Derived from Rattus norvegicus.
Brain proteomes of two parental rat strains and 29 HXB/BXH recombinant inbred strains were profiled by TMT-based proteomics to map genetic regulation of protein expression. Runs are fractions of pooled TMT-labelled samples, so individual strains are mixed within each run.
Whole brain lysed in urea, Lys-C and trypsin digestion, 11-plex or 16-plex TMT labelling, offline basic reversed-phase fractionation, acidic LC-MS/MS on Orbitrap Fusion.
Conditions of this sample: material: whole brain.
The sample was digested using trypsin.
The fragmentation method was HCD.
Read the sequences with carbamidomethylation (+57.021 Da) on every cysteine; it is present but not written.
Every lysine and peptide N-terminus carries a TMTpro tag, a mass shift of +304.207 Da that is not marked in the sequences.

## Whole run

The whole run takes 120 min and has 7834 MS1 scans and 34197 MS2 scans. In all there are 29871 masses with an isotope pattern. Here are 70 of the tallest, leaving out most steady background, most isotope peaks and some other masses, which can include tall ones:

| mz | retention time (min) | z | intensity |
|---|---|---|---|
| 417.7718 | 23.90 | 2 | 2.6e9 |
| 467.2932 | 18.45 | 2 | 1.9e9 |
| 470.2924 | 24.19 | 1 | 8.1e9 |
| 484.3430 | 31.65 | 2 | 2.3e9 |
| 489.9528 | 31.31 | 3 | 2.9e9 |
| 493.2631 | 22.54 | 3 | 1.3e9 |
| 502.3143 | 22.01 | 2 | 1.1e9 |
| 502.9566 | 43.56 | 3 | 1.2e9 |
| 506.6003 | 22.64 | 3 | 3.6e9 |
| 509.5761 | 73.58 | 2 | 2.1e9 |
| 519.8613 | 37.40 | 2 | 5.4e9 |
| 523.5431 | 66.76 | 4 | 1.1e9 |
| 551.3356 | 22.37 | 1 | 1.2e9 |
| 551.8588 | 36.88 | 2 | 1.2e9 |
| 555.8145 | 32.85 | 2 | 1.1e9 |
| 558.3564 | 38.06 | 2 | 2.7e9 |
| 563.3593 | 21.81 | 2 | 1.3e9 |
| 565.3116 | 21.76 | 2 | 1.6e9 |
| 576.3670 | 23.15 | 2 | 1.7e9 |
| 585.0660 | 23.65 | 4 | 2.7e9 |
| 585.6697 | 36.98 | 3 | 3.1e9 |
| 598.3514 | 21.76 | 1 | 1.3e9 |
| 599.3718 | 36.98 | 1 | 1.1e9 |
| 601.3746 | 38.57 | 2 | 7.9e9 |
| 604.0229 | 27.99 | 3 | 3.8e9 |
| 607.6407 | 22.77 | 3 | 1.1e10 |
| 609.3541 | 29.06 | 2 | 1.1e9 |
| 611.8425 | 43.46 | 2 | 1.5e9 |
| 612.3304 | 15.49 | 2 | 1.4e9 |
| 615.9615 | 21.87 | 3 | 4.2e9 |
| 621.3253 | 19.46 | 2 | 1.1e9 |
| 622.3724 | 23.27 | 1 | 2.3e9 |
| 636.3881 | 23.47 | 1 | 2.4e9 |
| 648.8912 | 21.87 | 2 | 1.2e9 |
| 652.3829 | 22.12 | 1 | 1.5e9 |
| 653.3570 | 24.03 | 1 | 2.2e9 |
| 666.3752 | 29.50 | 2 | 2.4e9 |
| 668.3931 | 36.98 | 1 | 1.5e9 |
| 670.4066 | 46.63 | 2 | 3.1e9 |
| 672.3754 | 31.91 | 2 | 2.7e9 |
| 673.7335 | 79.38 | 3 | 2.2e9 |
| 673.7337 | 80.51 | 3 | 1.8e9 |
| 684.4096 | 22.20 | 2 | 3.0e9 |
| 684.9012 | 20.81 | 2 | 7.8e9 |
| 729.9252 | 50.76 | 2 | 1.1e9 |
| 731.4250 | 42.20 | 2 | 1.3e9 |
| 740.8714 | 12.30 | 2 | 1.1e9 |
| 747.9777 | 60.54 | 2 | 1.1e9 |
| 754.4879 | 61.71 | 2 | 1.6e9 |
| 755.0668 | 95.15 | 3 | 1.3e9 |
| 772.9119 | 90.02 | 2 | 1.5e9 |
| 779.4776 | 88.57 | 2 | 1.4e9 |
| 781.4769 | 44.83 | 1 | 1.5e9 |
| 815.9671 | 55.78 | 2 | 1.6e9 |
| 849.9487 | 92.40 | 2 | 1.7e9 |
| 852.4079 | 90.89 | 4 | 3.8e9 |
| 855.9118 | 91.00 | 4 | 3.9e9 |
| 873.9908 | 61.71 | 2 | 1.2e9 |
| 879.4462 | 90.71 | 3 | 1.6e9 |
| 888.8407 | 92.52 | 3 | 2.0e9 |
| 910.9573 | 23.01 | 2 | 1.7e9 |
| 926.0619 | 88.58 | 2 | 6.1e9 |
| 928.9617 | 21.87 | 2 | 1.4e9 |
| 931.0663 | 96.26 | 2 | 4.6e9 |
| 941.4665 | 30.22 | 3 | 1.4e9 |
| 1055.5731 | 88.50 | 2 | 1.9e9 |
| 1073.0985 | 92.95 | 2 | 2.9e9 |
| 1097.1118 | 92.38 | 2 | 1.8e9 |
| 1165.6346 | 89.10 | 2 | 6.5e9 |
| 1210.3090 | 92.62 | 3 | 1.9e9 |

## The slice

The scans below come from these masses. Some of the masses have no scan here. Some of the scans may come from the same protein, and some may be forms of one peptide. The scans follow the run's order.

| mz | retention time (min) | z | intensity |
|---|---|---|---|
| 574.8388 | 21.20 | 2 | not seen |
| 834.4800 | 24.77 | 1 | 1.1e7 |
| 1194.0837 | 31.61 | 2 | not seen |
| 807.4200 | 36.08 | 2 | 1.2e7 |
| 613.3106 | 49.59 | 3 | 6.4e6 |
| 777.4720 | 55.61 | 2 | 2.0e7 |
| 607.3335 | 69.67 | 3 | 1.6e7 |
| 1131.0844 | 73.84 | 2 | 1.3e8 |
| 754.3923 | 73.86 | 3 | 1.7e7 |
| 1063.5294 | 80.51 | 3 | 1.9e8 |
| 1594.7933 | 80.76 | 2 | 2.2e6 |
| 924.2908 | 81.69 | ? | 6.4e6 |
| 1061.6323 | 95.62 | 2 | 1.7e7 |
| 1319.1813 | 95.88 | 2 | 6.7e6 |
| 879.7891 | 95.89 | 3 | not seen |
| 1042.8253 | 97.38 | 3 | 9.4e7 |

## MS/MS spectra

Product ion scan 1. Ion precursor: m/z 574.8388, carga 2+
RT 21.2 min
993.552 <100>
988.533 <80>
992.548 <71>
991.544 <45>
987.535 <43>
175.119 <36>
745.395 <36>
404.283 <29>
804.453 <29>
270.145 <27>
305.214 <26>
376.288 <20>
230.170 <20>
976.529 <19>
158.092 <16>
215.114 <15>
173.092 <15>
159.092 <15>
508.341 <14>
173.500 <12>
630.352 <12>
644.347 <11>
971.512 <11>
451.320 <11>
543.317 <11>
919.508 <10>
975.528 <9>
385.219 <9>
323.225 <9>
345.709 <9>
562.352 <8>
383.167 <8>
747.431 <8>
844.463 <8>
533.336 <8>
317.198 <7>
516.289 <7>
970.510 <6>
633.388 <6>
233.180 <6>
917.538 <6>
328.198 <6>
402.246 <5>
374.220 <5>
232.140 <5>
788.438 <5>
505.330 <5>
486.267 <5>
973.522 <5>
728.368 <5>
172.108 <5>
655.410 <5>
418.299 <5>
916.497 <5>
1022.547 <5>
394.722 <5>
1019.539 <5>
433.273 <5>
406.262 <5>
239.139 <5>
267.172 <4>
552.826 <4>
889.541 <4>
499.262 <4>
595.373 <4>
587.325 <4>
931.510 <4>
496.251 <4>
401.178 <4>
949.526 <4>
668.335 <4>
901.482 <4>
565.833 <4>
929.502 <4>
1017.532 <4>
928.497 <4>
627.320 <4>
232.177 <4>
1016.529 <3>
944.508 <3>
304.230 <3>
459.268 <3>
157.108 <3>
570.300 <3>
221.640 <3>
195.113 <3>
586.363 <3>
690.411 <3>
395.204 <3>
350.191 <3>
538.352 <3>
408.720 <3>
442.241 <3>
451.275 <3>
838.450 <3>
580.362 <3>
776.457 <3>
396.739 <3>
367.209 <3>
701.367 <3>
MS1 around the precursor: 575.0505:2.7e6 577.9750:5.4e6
Candidate peptides:
1. VTGAGNLGR (50%)
2. VTGGANLGR (25%)
3. anything else (25%)
Peaks accounted for (top candidate): 175.119 [y1], 745.395 [y8], 404.283 [b1], 804.453 [b6], 305.214 [tag ion], 376.288 [a1], 158.092 [y1-NH3], 215.114 [y2-NH3], 644.347 [y7], 562.352 [b3], 516.289 [y5], 633.388 [b4], 917.538 [b7], 328.198 [y3-NH3], 232.140 [y2], 505.330 [b2], 728.368 [y8-NH3], 889.541 [a7], 499.262 [y5-NH3], 587.325 [y6], 565.833 [p-H2O 2+], 627.320 [y7-NH3], 459.268 [y4], 157.108 [y1-H2O], 570.300 [y6-NH3], 690.411 [b5], 442.241 [y4-NH3], 776.457 [a6]

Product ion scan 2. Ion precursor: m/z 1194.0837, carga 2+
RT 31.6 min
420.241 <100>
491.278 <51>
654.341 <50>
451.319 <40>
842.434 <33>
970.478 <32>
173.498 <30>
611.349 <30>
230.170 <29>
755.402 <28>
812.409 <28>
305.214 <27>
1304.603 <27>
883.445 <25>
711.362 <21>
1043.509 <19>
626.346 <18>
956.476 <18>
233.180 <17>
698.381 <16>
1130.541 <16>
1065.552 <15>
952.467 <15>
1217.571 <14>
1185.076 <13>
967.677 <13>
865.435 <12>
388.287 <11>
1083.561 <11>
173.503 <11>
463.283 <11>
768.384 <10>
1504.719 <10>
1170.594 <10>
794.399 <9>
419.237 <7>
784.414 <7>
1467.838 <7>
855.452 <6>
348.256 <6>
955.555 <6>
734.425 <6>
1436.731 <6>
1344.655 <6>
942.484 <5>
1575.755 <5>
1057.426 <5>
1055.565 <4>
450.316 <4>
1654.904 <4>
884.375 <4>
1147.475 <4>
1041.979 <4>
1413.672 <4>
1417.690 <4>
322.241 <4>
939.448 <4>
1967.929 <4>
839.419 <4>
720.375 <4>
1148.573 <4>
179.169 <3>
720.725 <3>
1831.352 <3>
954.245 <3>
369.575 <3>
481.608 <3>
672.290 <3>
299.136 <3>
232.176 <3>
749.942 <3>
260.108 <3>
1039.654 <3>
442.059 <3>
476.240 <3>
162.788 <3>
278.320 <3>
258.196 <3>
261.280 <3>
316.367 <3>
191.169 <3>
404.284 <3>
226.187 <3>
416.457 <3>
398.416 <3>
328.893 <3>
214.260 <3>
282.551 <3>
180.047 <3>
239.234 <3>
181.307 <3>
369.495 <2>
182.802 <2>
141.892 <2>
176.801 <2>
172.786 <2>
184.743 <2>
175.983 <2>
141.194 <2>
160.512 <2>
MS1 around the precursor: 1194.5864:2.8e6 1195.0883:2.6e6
Candidate peptides:
1. DAYGTASLSSSSNSGSCK (99%)
Protein: Syntaphilin (Snph, B5DF41)
Peaks accounted for: 420.241 [b1], 491.278 [b2], 654.341 [b3], 451.319 [y1], 842.434 [y5], 970.478 [b7], 611.349 [y2], 755.402 [y4], 812.409 [b5], 305.214 [tag ion], 1304.603 [y10], 883.445 [b6], 711.362 [b4], 1043.509 [y7], 626.346 [a3], 956.476 [y6], 698.381 [y3], 1130.541 [y8], 1065.552 [b8-H2O], 952.467 [b7-H2O], 1217.571 [y9], 1185.076 [p-H2O 2+], 865.435 [b6-H2O], 1083.561 [b8], 463.283 [a2], 1504.719 [y12], 1170.594 [b9], 794.399 [b5-H2O], 784.414 [a5], 855.452 [a6], 1344.655 [b11], 942.484 [a7], 1575.755 [y13], 1055.565 [a8], 1413.672 [b12-H2O], 1417.690 [y11], 939.448 [y6-NH3], 1967.929 [y17]

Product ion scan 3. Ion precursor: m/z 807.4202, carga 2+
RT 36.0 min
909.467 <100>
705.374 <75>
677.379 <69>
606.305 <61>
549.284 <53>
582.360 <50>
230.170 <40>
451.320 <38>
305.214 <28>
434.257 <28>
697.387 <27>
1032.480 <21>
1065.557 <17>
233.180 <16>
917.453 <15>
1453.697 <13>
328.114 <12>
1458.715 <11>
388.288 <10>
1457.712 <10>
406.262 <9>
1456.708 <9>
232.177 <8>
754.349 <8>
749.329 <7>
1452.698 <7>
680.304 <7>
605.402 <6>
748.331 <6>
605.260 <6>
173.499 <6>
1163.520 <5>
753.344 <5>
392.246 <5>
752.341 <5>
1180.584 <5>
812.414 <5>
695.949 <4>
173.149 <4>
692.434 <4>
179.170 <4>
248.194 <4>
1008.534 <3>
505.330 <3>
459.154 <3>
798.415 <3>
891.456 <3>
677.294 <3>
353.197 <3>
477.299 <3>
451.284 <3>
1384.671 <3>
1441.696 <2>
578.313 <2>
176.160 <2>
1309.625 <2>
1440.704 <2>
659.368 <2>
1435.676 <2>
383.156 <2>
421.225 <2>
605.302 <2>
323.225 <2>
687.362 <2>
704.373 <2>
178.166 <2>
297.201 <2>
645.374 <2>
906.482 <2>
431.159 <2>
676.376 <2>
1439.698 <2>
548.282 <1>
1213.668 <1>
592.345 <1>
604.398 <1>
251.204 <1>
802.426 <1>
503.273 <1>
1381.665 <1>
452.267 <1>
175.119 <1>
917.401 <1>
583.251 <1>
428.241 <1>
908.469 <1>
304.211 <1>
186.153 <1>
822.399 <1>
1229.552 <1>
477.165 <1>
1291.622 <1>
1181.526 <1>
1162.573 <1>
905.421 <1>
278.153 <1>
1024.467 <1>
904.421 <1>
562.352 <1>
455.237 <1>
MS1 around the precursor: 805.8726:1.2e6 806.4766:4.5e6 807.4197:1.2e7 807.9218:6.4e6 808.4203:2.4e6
Candidate peptides:
1. EDGVPDDMK (99%)
Protein: Triple functional domain protein (Trio, F1M0Z1)
Peaks accounted for: 909.467 [y5], 705.374 [b4], 677.379 [a4], 606.305 [b3], 549.284 [b2], 582.360 [y2], 451.320 [y1], 305.214 [tag ion], 434.257 [b1], 697.387 [y3], 1032.480 [b7], 1065.557 [y7], 917.453 [b6], 328.114 [internal PDD], 406.262 [a1], 1163.520 [b8], 1180.584 [y8], 812.414 [y4], 1008.534 [y6], 459.154 [internal PDDM], 798.415 [p-H2O 2+], 891.456 [y5-H2O], 578.313 [a3], 687.362 [b4-H2O], 802.426 [b5], 1162.573 [y8-H2O], 455.237 [y5 2+]

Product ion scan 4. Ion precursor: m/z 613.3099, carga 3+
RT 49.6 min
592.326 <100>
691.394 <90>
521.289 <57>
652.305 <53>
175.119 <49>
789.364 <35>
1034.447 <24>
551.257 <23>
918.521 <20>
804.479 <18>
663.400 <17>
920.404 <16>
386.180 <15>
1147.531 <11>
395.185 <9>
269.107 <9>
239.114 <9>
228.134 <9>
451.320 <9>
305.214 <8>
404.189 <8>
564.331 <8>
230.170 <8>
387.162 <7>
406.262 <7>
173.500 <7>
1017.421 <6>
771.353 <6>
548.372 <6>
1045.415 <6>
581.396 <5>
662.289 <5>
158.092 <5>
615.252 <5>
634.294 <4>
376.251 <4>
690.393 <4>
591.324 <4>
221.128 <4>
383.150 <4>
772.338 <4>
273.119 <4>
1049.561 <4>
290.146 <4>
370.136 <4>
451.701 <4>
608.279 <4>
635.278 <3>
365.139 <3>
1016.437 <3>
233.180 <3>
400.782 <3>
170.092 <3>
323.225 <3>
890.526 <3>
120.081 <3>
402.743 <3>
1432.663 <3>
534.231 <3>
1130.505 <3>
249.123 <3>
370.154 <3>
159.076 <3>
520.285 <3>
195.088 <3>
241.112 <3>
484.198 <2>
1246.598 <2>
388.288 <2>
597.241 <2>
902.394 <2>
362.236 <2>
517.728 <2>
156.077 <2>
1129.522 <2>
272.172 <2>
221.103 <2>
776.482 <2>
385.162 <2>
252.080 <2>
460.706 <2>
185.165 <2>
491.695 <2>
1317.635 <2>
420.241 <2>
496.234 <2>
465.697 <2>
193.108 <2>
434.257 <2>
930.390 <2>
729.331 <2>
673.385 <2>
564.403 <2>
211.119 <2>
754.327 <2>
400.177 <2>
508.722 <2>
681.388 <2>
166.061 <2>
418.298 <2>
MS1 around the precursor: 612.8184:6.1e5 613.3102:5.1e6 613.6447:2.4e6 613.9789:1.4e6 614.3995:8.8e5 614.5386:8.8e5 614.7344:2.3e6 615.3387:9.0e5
Candidate peptides:
1. TDAVINMHTFNDR (99%)
Protein: Glutamate receptor ionotropic, kainate 3 (Grik3, P42264)
Peaks accounted for: 592.326 [b3], 691.394 [b4], 521.289 [b2], 652.305 [y5], 175.119 [y1], 789.364 [y6], 1034.447 [y8], 551.257 [y4], 918.521 [b6], 804.479 [b5], 663.400 [a4], 920.404 [y7], 386.180 [y3-H2O], 1147.531 [y9], 395.185 [y6 2+], 269.107 [internal MH], 239.114 [internal HT], 228.134 [internal IN], 305.214 [tag ion], 404.189 [y3], 564.331 [a3], 387.162 [y3-NH3], 406.262 [b1], 1017.421 [y8-NH3], 771.353 [y6-H2O], 158.092 [y1-NH3], 634.294 [y5-H2O], 221.128 [internal TF-CO], 383.150 [internal NMH], 772.338 [y6-NH3], 273.119 [y2-NH3], 1049.561 [b7], 290.146 [y2], 451.701 [y7-H2O 2+], 635.278 [y5-NH3], 1016.437 [y8-H2O], 890.526 [a6], 120.081 [imm(F)], 1432.663 [y12], 534.231 [y4-NH3], 1130.505 [y9-NH3], 249.123 [internal TF], 370.154 [internal MHT], 241.112 [internal MH-CO], 484.198 [internal NMHT], 1246.598 [y10], 902.394 [y7-H2O], 517.728 [y8 2+], 1129.522 [y9-H2O], 221.103 [internal HT-H2O], 776.482 [a5], 460.706 [y7 2+], 1317.635 [y11], 496.234 [internal INMH], 673.385 [b4-H2O], 211.119 [internal HT-CO], 508.722 [y8-H2O 2+]

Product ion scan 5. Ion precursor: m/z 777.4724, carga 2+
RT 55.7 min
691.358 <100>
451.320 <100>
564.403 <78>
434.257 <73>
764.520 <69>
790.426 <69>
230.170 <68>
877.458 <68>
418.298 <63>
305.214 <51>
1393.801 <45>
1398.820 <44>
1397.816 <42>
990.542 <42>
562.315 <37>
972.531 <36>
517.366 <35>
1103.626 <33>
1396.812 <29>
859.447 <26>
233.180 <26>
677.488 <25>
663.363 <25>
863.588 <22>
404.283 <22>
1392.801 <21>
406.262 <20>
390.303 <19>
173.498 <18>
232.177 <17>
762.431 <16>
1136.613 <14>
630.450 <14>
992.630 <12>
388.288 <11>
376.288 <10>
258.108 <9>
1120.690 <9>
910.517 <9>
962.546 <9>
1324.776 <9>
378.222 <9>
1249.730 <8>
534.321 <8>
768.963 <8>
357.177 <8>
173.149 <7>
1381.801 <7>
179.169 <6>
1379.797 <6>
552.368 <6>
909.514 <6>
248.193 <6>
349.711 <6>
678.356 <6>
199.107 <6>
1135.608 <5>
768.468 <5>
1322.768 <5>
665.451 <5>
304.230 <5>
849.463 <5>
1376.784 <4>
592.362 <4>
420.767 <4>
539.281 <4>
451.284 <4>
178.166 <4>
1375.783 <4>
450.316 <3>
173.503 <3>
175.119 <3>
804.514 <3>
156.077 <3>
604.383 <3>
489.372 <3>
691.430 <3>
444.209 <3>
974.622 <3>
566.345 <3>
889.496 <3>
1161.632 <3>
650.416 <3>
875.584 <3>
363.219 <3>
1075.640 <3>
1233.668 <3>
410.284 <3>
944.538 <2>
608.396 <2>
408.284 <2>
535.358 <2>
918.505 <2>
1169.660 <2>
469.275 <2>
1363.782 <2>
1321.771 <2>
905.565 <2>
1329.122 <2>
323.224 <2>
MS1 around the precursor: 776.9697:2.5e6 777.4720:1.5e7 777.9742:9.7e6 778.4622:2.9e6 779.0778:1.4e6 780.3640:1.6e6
Candidate peptides:
1. EQEVSILK (99%)
Protein: Myosin-9 (Myh9, Q62812)
Peaks accounted for: 691.358 [b3], 451.320 [y1], 564.403 [y2], 434.257 [b1], 764.520 [y4], 790.426 [b4], 877.458 [b5], 305.214 [tag ion], 990.542 [b6], 562.315 [b2], 972.531 [b6-H2O], 1103.626 [b7], 859.447 [b5-H2O], 677.488 [y3], 663.363 [a3], 863.588 [y5], 406.262 [a1], 762.431 [a4], 992.630 [y6], 258.108 [internal QE], 1120.690 [y7], 962.546 [a6], 534.321 [a2], 768.963 [p-NH3 2+], 357.177 [internal QEV], 768.468 [p-H2O 2+], 849.463 [a5], 444.209 [internal QEVS], 974.622 [y6-H2O]
Likely co-fragmented peptide: VSTVLTAQK (2+), giving 592.362 [b3], 650.416 [y3], 691.430 [b4], 804.514 [b5], 905.565 [b6]

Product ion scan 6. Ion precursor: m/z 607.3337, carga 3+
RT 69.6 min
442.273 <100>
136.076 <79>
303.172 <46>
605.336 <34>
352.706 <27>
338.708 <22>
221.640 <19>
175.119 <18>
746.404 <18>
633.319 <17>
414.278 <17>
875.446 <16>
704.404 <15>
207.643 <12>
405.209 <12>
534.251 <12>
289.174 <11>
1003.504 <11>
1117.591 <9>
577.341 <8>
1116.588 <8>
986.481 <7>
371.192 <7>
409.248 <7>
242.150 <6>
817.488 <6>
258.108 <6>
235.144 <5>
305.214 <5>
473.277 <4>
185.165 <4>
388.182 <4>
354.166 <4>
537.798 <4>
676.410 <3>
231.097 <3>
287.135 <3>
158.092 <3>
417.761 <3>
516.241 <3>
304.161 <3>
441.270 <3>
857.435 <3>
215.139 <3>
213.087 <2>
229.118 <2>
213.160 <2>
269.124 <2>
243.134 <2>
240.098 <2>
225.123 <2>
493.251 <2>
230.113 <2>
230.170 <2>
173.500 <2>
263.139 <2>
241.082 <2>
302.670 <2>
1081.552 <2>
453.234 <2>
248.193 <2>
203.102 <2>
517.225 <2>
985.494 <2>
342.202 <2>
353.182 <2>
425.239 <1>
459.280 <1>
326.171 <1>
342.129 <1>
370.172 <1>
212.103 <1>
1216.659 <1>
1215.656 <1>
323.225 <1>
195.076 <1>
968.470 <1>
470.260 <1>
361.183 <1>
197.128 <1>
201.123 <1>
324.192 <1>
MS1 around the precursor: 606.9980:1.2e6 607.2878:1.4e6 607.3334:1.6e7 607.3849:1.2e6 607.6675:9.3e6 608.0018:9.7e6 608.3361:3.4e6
Candidate peptides:
1. HYVLQELVETER (99%)
Protein: Triple functional domain protein (Trio, F1M0Z1)
Peaks accounted for: 442.273 [b1], 136.076 [imm(Y)], 303.172 [b2 2+], 605.336 [b2], 352.706 [b3 2+], 221.640 [b1 2+], 175.119 [y1], 746.404 [y6], 633.319 [y5], 414.278 [a1], 875.446 [y7], 704.404 [b3], 405.209 [y3], 534.251 [y4], 1003.504 [y8], 1117.591 [y9 M+1], 577.341 [a2], 1116.588 [y9], 986.481 [y8-NH3], 371.192 [internal LQE], 409.248 [b4 2+], 242.150 [internal LQ], 817.488 [b4], 258.108 [internal QE], 235.144 [internal YV-CO], 305.214 [tag ion], 473.277 [b5 2+], 185.165 [internal VL-CO], 388.182 [y3-NH3], 537.798 [b6 2+], 676.410 [a3], 231.097 [internal ET], 287.135 [y2-NH3], 158.092 [y1-NH3], 516.241 [y4-H2O], 304.161 [y2], 857.435 [y7-H2O], 215.139 [internal EL-CO], 213.087 [internal ET-H2O], 229.118 [internal VE], 213.160 [internal VL], 243.134 [internal EL], 240.098 [internal QE-H2O], 225.123 [internal EL-H2O], 493.251 [y8-H2O 2+], 230.113 [internal QE-CO], 263.139 [internal YV], 203.102 [internal ET-CO], 517.225 [y4-NH3], 985.494 [y8-H2O], 342.202 [internal ELV], 353.182 [internal LQE-H2O], 1216.659 [y10 M+1], 1215.656 [y10], 470.260 [internal VLQE], 201.123 [internal VE-CO], 324.192 [internal ELV-H2O]

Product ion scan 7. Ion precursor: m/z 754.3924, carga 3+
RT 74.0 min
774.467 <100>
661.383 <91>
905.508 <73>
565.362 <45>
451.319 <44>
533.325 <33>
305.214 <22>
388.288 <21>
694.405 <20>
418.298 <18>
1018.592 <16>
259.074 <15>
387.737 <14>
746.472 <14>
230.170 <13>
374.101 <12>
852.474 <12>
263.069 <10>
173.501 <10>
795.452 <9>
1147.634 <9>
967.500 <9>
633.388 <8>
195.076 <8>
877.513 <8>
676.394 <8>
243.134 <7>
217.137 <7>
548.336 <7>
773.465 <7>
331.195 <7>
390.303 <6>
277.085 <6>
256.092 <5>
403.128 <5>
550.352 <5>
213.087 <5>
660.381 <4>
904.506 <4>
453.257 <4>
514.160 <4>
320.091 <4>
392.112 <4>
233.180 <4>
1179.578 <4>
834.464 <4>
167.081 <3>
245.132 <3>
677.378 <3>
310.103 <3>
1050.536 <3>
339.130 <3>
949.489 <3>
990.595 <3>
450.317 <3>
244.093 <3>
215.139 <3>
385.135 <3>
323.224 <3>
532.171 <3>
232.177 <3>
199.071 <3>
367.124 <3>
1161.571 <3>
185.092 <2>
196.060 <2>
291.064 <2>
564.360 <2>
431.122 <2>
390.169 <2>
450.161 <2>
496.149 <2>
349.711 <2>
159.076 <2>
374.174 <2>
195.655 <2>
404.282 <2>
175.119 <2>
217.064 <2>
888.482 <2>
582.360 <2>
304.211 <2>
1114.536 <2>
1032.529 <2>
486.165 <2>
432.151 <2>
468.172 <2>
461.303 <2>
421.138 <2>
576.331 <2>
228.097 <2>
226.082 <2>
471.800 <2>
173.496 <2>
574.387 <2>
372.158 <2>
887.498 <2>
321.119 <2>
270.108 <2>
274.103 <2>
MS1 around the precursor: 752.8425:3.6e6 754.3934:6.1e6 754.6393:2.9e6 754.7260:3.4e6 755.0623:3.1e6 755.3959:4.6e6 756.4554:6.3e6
Candidate peptides:
1. IDQLMIEM(+15.99)DGTENK (99%)
Protein: Alpha-enolase (Eno1, P04764)
Peaks accounted for: 774.467 [b4], 661.383 [b3], 905.508 [b5], 565.362 [y2], 451.319 [y1], 533.325 [b2], 305.214 [tag ion], 694.405 [y3], 418.298 [b1], 1018.592 [b6], 259.074 [internal EM(+15.99)-H2O], 746.472 [a4], 374.101 [internal EM(+15.99)D-H2O], 852.474 [y5], 263.069 [internal M(+15.99)D], 795.452 [y4], 1147.634 [b7], 967.500 [y6], 633.388 [a3], 877.513 [a5], 676.394 [y3-H2O], 243.134 [internal IE], 217.137 [internal LM-CO], 548.336 [y2-NH3], 390.303 [a1], 277.085 [internal EM(+15.99)], 256.092 [internal DGT-H2O], 320.091 [internal M(+15.99)DG], 392.112 [internal EM(+15.99)D], 1179.578 [y8-CH4SO], 834.464 [y5-H2O], 245.132 [internal LM], 677.378 [y3-NH3], 1050.536 [y7-CH4SO], 949.489 [y6-H2O], 990.595 [a6], 244.093 [internal DQ], 215.139 [internal IE-CO], 390.169 [internal IEM(+15.99)], 159.076 [internal GT], 374.174 [internal MIE], 888.482 [b5-NH3], 1114.536 [y7], 421.138 [internal M(+15.99)DGT], 372.158 [internal IEM(+15.99)-H2O], 887.498 [b5-H2O], 274.103 [internal DGT]

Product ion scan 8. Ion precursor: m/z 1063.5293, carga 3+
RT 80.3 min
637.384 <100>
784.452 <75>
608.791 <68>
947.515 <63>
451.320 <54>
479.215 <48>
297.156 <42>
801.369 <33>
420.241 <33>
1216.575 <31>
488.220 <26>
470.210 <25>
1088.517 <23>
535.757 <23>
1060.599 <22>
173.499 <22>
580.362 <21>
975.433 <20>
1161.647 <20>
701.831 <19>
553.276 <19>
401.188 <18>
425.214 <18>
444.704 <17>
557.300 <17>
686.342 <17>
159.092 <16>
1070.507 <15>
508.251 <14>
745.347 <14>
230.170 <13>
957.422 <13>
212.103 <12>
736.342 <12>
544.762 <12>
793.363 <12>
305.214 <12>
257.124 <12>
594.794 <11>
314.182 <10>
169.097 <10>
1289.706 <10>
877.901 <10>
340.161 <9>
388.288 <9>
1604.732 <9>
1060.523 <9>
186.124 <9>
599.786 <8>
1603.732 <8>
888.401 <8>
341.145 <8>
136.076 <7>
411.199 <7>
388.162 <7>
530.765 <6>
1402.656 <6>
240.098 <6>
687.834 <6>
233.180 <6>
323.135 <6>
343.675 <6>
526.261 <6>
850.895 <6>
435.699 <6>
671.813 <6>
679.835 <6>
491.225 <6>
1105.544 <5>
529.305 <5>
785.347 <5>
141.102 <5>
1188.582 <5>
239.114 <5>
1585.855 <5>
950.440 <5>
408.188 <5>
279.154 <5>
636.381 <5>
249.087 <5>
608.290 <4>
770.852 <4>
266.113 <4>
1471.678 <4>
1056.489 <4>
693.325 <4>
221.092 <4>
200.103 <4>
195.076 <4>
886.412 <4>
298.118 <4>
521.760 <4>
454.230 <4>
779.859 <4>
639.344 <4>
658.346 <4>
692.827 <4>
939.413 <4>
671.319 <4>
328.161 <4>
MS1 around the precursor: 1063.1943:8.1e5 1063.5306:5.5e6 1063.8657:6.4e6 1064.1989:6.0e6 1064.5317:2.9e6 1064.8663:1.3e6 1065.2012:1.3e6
Candidate peptides:
1. DHEDSSLQWSNPAQQTLYFGEK (99%)
Protein: Cell adhesion molecule 3 (Cadm3, Q1WIM3)
Peaks accounted for: 637.384 [y3], 784.452 [y4], 608.791 [b8 2+], 947.515 [y5], 451.320 [y1], 479.215 [b6-H2O 2+], 297.156 [internal PAQ], 801.369 [b4], 420.241 [b1], 1216.575 [b8], 488.220 [b6 2+], 1088.517 [b7], 535.757 [b7-H2O 2+], 1060.599 [y6], 580.362 [y2], 975.433 [b6], 1161.647 [y7], 701.831 [b9 2+], 401.188 [b4 2+], 425.214 [internal PAQQ], 444.704 [b5 2+], 557.300 [b2], 686.342 [b3], 159.092 [imm(W)], 1070.507 [b7-H2O], 745.347 [b10 2+], 957.422 [b6-H2O], 212.103 [internal NP], 736.342 [b10-H2O 2+], 544.762 [b7 2+], 793.363 [b11-H2O 2+], 305.214 [tag ion], 257.124 [internal QQ], 169.097 [internal PA], 1289.706 [y8], 877.901 [b13-NH3 2+], 1604.732 [b11 M+1], 1060.523 [a7], 599.786 [b8-H2O 2+], 1603.732 [b11], 888.401 [b5], 136.076 [imm(Y)], 411.199 [internal NPAQ], 388.162 [internal WSN], 1402.656 [b9], 343.675 [b3 2+], 526.261 [internal PAQQT], 850.895 [b12 2+], 435.699 [b5-H2O 2+], 529.305 [a2], 141.102 [internal PA-CO], 1188.582 [a8], 1585.855 [y11], 950.440 [b14 2+], 279.154 [b2 2+], 1471.678 [b10-H2O], 1056.489 [b16-NH3 2+], 693.325 [b9-NH3 2+], 200.103 [internal AQ], 886.412 [b13 2+], 639.344 [internal PAQQTL], 658.346 [a3], 692.827 [b9-H2O 2+], 328.161 [internal AQQ]

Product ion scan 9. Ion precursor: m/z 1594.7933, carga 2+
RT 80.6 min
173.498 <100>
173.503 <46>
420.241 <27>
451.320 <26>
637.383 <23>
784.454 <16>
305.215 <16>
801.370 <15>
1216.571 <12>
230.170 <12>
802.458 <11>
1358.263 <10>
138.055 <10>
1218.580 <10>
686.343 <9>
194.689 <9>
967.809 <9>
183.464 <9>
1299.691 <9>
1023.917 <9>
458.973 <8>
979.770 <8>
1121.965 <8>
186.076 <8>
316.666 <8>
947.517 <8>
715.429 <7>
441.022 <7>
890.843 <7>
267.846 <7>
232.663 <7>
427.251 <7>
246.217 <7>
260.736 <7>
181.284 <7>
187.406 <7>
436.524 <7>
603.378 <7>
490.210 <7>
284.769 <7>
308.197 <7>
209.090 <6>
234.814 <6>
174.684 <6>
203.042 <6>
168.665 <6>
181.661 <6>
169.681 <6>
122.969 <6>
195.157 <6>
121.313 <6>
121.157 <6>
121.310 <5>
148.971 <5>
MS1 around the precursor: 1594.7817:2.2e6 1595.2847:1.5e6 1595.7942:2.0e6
Same neutral mass as scan 8, at another charge and at about the same time. The peaks in common include scan 8's b1, b3, b4, b8, y1, y3, y4 and y5.
Candidate peptides:
1. DHEDSSLQWSNPAQQTLYFGEK (90%)
Protein: Cell adhesion molecule 3 (Cadm3, Q1WIM3)
Peaks accounted for: 420.241 [b1], 451.320 [y1], 637.383 [y3], 784.454 [y4], 305.215 [tag ion], 801.370 [b4], 1216.571 [b8], 686.343 [b3], 947.517 [y5]

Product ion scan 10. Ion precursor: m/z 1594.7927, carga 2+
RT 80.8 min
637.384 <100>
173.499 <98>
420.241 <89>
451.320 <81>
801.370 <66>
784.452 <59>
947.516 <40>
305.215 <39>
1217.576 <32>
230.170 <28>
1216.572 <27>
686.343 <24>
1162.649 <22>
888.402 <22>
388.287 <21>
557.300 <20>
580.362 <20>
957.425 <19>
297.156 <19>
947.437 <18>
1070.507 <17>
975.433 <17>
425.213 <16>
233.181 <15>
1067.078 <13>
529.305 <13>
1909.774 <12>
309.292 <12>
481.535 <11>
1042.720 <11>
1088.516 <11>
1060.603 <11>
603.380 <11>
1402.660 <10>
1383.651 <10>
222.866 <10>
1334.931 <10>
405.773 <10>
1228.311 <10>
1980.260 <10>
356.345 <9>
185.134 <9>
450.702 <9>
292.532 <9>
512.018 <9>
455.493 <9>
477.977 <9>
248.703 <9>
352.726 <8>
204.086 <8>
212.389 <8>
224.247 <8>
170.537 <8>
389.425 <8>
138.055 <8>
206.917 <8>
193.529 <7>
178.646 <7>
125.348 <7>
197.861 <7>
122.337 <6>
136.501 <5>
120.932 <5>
Same precursor as scan 9 and at about the same time. The peaks in common include scan 9's b1, b3, b4, b8, y1, y3, y4 and y5.
Candidate peptides:
1. DHEDSSLQWSNPAQQTLYFGEK (99%)
Protein: Cell adhesion molecule 3 (Cadm3, Q1WIM3)
Peaks accounted for: 637.384 [y3], 420.241 [b1], 451.320 [y1], 801.370 [b4], 784.452 [y4], 947.516 [y5], 305.215 [tag ion], 1217.576 [b8 M+1], 1216.572 [b8], 686.343 [b3], 888.402 [b5], 557.300 [b2], 580.362 [y2], 957.425 [b6-H2O], 297.156 [internal PAQ], 947.437 [a6], 1070.507 [b7-H2O], 975.433 [b6], 425.213 [internal PAQQ], 529.305 [a2], 1088.516 [b7], 1060.603 [y6], 1402.660 [b9]

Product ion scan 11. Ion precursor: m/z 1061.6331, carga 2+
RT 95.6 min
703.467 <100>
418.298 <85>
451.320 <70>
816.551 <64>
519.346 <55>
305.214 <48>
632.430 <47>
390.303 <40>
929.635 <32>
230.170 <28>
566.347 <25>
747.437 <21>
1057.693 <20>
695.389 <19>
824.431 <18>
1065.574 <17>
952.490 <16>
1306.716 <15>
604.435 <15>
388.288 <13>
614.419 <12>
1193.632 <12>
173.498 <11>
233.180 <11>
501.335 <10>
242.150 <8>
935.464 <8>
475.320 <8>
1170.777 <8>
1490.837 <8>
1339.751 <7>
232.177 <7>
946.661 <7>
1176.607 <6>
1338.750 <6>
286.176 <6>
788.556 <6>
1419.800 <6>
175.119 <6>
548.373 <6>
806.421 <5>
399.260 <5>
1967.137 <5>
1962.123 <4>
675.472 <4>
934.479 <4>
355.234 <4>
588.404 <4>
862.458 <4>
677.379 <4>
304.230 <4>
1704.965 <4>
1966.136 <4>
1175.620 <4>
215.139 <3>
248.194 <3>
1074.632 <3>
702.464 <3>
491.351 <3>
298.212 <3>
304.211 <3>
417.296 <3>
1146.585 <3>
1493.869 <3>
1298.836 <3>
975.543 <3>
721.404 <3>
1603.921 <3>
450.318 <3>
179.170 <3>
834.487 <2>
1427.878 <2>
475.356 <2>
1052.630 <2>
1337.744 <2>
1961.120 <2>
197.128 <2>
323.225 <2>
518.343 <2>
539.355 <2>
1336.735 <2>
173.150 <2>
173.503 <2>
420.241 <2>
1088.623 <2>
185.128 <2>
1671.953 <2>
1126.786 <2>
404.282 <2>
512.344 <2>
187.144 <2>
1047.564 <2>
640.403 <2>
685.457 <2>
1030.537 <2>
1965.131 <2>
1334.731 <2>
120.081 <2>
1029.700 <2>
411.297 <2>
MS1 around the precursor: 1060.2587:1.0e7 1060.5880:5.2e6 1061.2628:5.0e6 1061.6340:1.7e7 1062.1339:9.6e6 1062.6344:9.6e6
Candidate peptides:
1. ITIAILQLQEEDK (99%)
Protein: Glutamate receptor ionotropic, kainate 3 (Grik3, P42264)
Peaks accounted for: 703.467 [b4], 418.298 [b1], 451.320 [y1], 816.551 [b5], 519.346 [b2], 305.214 [tag ion], 632.430 [b3], 390.303 [a1], 929.635 [b6], 566.347 [y2], 1057.693 [b7], 695.389 [y3], 824.431 [y4], 1065.574 [y6], 952.490 [y5], 1306.716 [y8], 604.435 [a3], 614.419 [b3-H2O], 1193.632 [y7], 501.335 [b2-H2O], 242.150 [internal LQ], 935.464 [y5-NH3], 1170.777 [b8], 1490.837 [y10], 1176.607 [y7-NH3], 286.176 [internal TIA], 788.556 [a5], 1419.800 [y9], 806.421 [y4-H2O], 399.260 [internal TIAI], 675.472 [a4], 934.479 [y5-H2O], 355.234 [internal ILQ], 677.379 [y3-H2O], 1704.965 [y12], 1175.620 [y7-H2O], 215.139 [internal TI], 491.351 [a2], 298.212 [internal IAI], 1298.836 [b9], 1603.921 [y11], 1427.878 [b10], 1052.630 [p-H2O 2+], 197.128 [internal TI-H2O], 185.128 [internal IA], 1671.953 [b12], 187.144 [internal TI-CO], 1047.564 [y6-H2O], 685.457 [b4-H2O], 1029.700 [a7], 411.297 [internal IAIL]

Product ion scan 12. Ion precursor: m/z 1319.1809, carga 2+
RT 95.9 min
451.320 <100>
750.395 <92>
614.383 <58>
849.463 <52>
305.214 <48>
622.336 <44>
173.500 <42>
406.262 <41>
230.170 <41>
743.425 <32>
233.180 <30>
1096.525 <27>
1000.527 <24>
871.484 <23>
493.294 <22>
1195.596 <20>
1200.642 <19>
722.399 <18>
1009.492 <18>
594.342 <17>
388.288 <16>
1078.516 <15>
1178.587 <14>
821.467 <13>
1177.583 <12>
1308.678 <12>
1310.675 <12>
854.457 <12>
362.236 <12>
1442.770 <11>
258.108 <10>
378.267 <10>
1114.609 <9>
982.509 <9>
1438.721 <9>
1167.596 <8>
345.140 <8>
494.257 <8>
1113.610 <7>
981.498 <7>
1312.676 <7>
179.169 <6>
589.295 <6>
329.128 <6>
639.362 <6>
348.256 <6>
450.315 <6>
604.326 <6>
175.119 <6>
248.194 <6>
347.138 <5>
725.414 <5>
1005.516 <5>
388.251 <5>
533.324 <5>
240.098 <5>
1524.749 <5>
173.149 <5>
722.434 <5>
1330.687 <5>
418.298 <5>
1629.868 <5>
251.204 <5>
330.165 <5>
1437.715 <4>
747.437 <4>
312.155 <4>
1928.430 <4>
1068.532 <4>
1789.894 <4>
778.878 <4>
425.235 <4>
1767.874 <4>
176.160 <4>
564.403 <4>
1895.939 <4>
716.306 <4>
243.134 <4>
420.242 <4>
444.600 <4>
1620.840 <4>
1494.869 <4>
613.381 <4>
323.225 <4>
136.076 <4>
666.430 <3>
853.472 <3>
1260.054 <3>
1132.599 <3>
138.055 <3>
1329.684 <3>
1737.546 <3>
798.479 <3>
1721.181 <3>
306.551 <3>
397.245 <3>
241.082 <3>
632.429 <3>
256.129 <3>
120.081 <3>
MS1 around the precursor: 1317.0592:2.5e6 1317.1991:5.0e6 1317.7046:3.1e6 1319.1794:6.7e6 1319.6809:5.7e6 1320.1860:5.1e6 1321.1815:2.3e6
Candidate peptides:
1. TSEQVCSVLESLEQEYK (99%)
Protein: Triple functional domain protein (Trio, F1M0Z1)
Peaks accounted for: 451.320 [y1], 750.395 [b4], 614.383 [y2], 849.463 [b5], 305.214 [tag ion], 622.336 [b3], 406.262 [b1], 743.425 [y3], 1096.525 [b7], 1000.527 [y5], 871.484 [y4], 493.294 [b2], 1195.596 [b8], 1200.642 [y7], 722.399 [a4], 1009.492 [b6], 594.342 [a3], 1078.516 [b7-H2O], 1178.587 [b8-H2O M+1], 821.467 [a5], 1177.583 [b8-H2O], 1308.678 [b9], 1310.675 [p-NH3 2+], 854.457 [y4-NH3], 1442.770 [y9], 258.108 [internal EQ], 378.267 [a1], 1114.609 [y6 M+1], 982.509 [y5-H2O], 1167.596 [a8], 345.140 [internal SEQ], 1113.610 [y6], 981.498 [a6], 329.128 [internal VCS-H2O], 604.326 [b3-H2O], 347.138 [internal VCS], 725.414 [y3-H2O], 240.098 [internal EQ-H2O], 1524.749 [b11], 1330.687 [y8 M+1], 330.165 [internal LES], 1437.715 [b10], 312.155 [internal LES-H2O], 1068.532 [a7], 243.134 [internal LE], 136.076 [imm(Y)], 853.472 [y4-H2O], 1329.684 [y8]

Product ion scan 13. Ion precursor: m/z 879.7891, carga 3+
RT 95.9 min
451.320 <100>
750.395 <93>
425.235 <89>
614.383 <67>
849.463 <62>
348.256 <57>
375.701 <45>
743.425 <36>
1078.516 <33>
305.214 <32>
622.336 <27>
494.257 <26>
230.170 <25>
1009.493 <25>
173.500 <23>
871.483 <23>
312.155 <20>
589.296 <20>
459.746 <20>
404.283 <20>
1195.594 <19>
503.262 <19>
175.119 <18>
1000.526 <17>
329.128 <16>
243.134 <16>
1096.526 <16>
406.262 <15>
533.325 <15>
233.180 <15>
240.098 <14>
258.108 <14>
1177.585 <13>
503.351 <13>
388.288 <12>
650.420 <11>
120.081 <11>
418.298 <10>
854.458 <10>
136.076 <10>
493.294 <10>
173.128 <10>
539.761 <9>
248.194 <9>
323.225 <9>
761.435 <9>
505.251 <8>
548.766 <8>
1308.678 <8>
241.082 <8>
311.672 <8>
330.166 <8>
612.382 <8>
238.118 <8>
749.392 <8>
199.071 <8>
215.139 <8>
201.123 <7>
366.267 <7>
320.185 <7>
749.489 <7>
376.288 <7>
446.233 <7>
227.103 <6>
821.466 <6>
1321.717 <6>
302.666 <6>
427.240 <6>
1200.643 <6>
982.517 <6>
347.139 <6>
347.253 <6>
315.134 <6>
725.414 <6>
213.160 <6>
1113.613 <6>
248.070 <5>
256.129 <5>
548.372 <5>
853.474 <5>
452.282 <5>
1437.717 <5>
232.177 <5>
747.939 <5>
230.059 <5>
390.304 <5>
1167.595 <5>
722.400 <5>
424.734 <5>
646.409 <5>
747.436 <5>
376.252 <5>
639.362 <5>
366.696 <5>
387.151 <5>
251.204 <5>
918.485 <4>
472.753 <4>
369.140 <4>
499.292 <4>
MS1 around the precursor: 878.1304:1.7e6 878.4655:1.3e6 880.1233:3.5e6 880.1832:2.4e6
Same neutral mass as scan 12, at another charge and at about the same time. Recurring here: that scan's b10, y1, y2, y3, y4, y5, y6 and y7.
Candidate peptides:
1. TSEQVCSVLESLEQEYK (99%)
Protein: Triple functional domain protein (Trio, F1M0Z1)
Peaks accounted for: 451.320 [y1], 750.395 [b4], 614.383 [y2], 849.463 [b5], 743.425 [y3], 1078.516 [b7-H2O], 305.214 [tag ion], 622.336 [b3], 1009.493 [b6], 871.483 [y4], 312.155 [internal LES-H2O], 1195.594 [b8], 1000.526 [y5], 329.128 [internal VCS-H2O], 243.134 [internal LE], 1096.526 [b7], 406.262 [b1], 240.098 [internal EQ-H2O], 258.108 [internal EQ], 1177.585 [b8-H2O], 854.458 [y4-NH3], 136.076 [imm(Y)], 493.294 [b2], 173.128 [internal SL-CO], 1308.678 [b9], 330.166 [internal LES], 215.139 [internal LE-CO], 201.123 [internal SL], 821.466 [a5], 427.240 [y4-H2O 2+], 1200.643 [y7], 982.517 [y5-H2O], 347.139 [internal VCS], 725.414 [y3-H2O], 213.160 [internal VL], 1113.613 [y6], 248.070 [internal CS], 853.474 [y4-H2O], 1437.717 [b10], 230.059 [internal CS-H2O], 1167.595 [a8], 722.400 [a4], 387.151 [internal EQE], 369.140 [internal EQE-H2O]

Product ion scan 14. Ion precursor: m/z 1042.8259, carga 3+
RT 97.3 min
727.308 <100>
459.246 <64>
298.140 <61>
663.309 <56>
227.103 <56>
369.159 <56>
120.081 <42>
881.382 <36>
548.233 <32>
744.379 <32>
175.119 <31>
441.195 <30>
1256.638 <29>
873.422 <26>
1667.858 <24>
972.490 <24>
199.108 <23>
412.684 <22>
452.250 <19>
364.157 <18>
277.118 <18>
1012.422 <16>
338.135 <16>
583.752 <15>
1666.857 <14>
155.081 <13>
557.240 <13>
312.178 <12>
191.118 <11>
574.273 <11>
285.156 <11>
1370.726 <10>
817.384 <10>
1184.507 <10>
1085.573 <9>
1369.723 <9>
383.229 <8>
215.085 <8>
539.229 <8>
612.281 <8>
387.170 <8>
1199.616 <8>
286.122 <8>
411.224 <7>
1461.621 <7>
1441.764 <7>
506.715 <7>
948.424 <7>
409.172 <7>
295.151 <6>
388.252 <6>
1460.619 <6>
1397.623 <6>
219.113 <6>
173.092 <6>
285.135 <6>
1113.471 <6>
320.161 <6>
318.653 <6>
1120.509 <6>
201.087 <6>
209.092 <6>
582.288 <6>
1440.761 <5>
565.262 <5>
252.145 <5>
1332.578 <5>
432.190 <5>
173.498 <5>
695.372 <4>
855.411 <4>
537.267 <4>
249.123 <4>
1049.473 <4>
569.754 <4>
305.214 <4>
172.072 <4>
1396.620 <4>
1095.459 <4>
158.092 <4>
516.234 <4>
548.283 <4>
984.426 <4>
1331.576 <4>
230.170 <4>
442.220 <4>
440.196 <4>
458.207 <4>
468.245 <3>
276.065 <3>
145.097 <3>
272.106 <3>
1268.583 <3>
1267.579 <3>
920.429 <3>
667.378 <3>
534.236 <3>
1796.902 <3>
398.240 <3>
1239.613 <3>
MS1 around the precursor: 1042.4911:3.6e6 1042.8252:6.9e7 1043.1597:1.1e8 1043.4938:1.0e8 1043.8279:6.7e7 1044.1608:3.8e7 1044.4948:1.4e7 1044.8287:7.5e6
Candidate peptides:
1. M(+15.99)CDPGMTAFEPEALGNLVEGLDFHR (99%)
Protein: Calcium/calmodulin-dependent protein kinase type II subunit alpha (Camk2a, P11275)
Peaks accounted for: 727.308 [b3], 459.246 [y3], 298.140 [internal PEA], 663.309 [b3-CH4SO], 227.103 [internal EP], 120.081 [imm(F)], 881.382 [b5], 744.379 [y6], 175.119 [y1], 1256.638 [y11], 873.422 [y7], 1667.858 [y15 M+1], 972.490 [y8], 199.108 [internal EP-CO], 452.250 [b1], 277.118 [internal FE], 1012.422 [b6], 1666.857 [y15], 155.081 [internal PG], 312.178 [y2], 191.118 [internal AF-CO], 574.273 [y4], 285.156 [internal LGN], 1370.726 [y12 M+1], 817.384 [b5-CH4SO], 1184.507 [b8], 1085.573 [y9], 1369.723 [y12], 612.281 [b2], 387.170 [internal PGMT], 1199.616 [y10], 286.122 [internal PGM], 411.224 [internal PEAL], 1461.621 [b10 M+1], 1441.764 [y13 M+1], 948.424 [b6-CH4SO], 295.151 [y2-NH3], 1460.619 [b10], 1397.623 [b10-CH4SO M+1], 219.113 [internal AF], 173.092 [internal TA], 285.135 [internal FH], 1113.471 [b7], 320.161 [internal TAF], 1120.509 [b8-CH4SO], 201.087 [internal EA], 209.092 [internal EP-H2O], 582.288 [internal PEALGN], 1440.761 [y13], 1332.578 [b9 M+1], 855.411 [y7-H2O], 249.123 [internal FE-CO], 1049.473 [b7-CH4SO], 305.214 [tag ion], 172.072 [internal GN], 1396.620 [b10-CH4SO], 1095.459 [b7-H2O], 158.092 [y1-NH3], 548.283 [b2-CH4SO], 984.426 [a6], 1331.576 [b9], 442.220 [y3-NH3], 458.207 [internal PGMTA], 468.245 [internal PEALG], 276.065 [internal CD], 145.097 [internal TA-CO], 1268.583 [b9-CH4SO M+1], 1267.579 [b9-CH4SO], 398.240 [internal LGNL], 1239.613 [y11-NH3]

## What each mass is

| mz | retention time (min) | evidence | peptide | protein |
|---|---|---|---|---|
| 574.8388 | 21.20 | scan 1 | VTGAGNLGR (uncertain) | - |
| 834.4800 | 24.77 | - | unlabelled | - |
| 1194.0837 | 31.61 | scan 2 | DAYGTASLSSSSNSGSCK | Snph |
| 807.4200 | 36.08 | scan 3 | EDGVPDDMK | Trio |
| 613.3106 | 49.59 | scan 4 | TDAVINMHTFNDR | Grik3 |
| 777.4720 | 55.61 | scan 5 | EQEVSILK | Myh9 |
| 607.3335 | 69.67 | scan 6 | HYVLQELVETER | Trio |
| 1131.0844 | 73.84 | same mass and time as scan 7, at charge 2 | IDQLMIEM(+15.99)DGTENK | Eno1 |
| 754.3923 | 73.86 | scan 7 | IDQLMIEM(+15.99)DGTENK | Eno1 |
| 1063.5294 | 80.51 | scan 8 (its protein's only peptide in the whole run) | DHEDSSLQWSNPAQQTLYFGEK | Cadm3 (rests on one peptide) |
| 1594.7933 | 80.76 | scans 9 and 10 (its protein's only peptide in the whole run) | DHEDSSLQWSNPAQQTLYFGEK | Cadm3 (rests on one peptide) |
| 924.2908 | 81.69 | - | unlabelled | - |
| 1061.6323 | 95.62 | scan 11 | ITIAILQLQEEDK | Grik3 |
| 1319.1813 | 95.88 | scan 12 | TSEQVCSVLESLEQEYK | Trio |
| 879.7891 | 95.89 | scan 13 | TSEQVCSVLESLEQEYK | Trio |
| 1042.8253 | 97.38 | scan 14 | M(+15.99)CDPGMTAFEPEALGNLVEGLDFHR | Camk2a |

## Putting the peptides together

- Scans 3, 6, 12 and 13: 3 peptides of Triple functional domain protein (Trio, F1M0Z1). These scans cover residues 1019-1035, 1972-1983 and 2002-2010 of its 3100 residues.
- Scans 4 and 11: 2 peptides of Glutamate receptor ionotropic, kainate 3 (Grik3, P42264). These scans cover residues 779-791 and 888-900 of its 919 residues.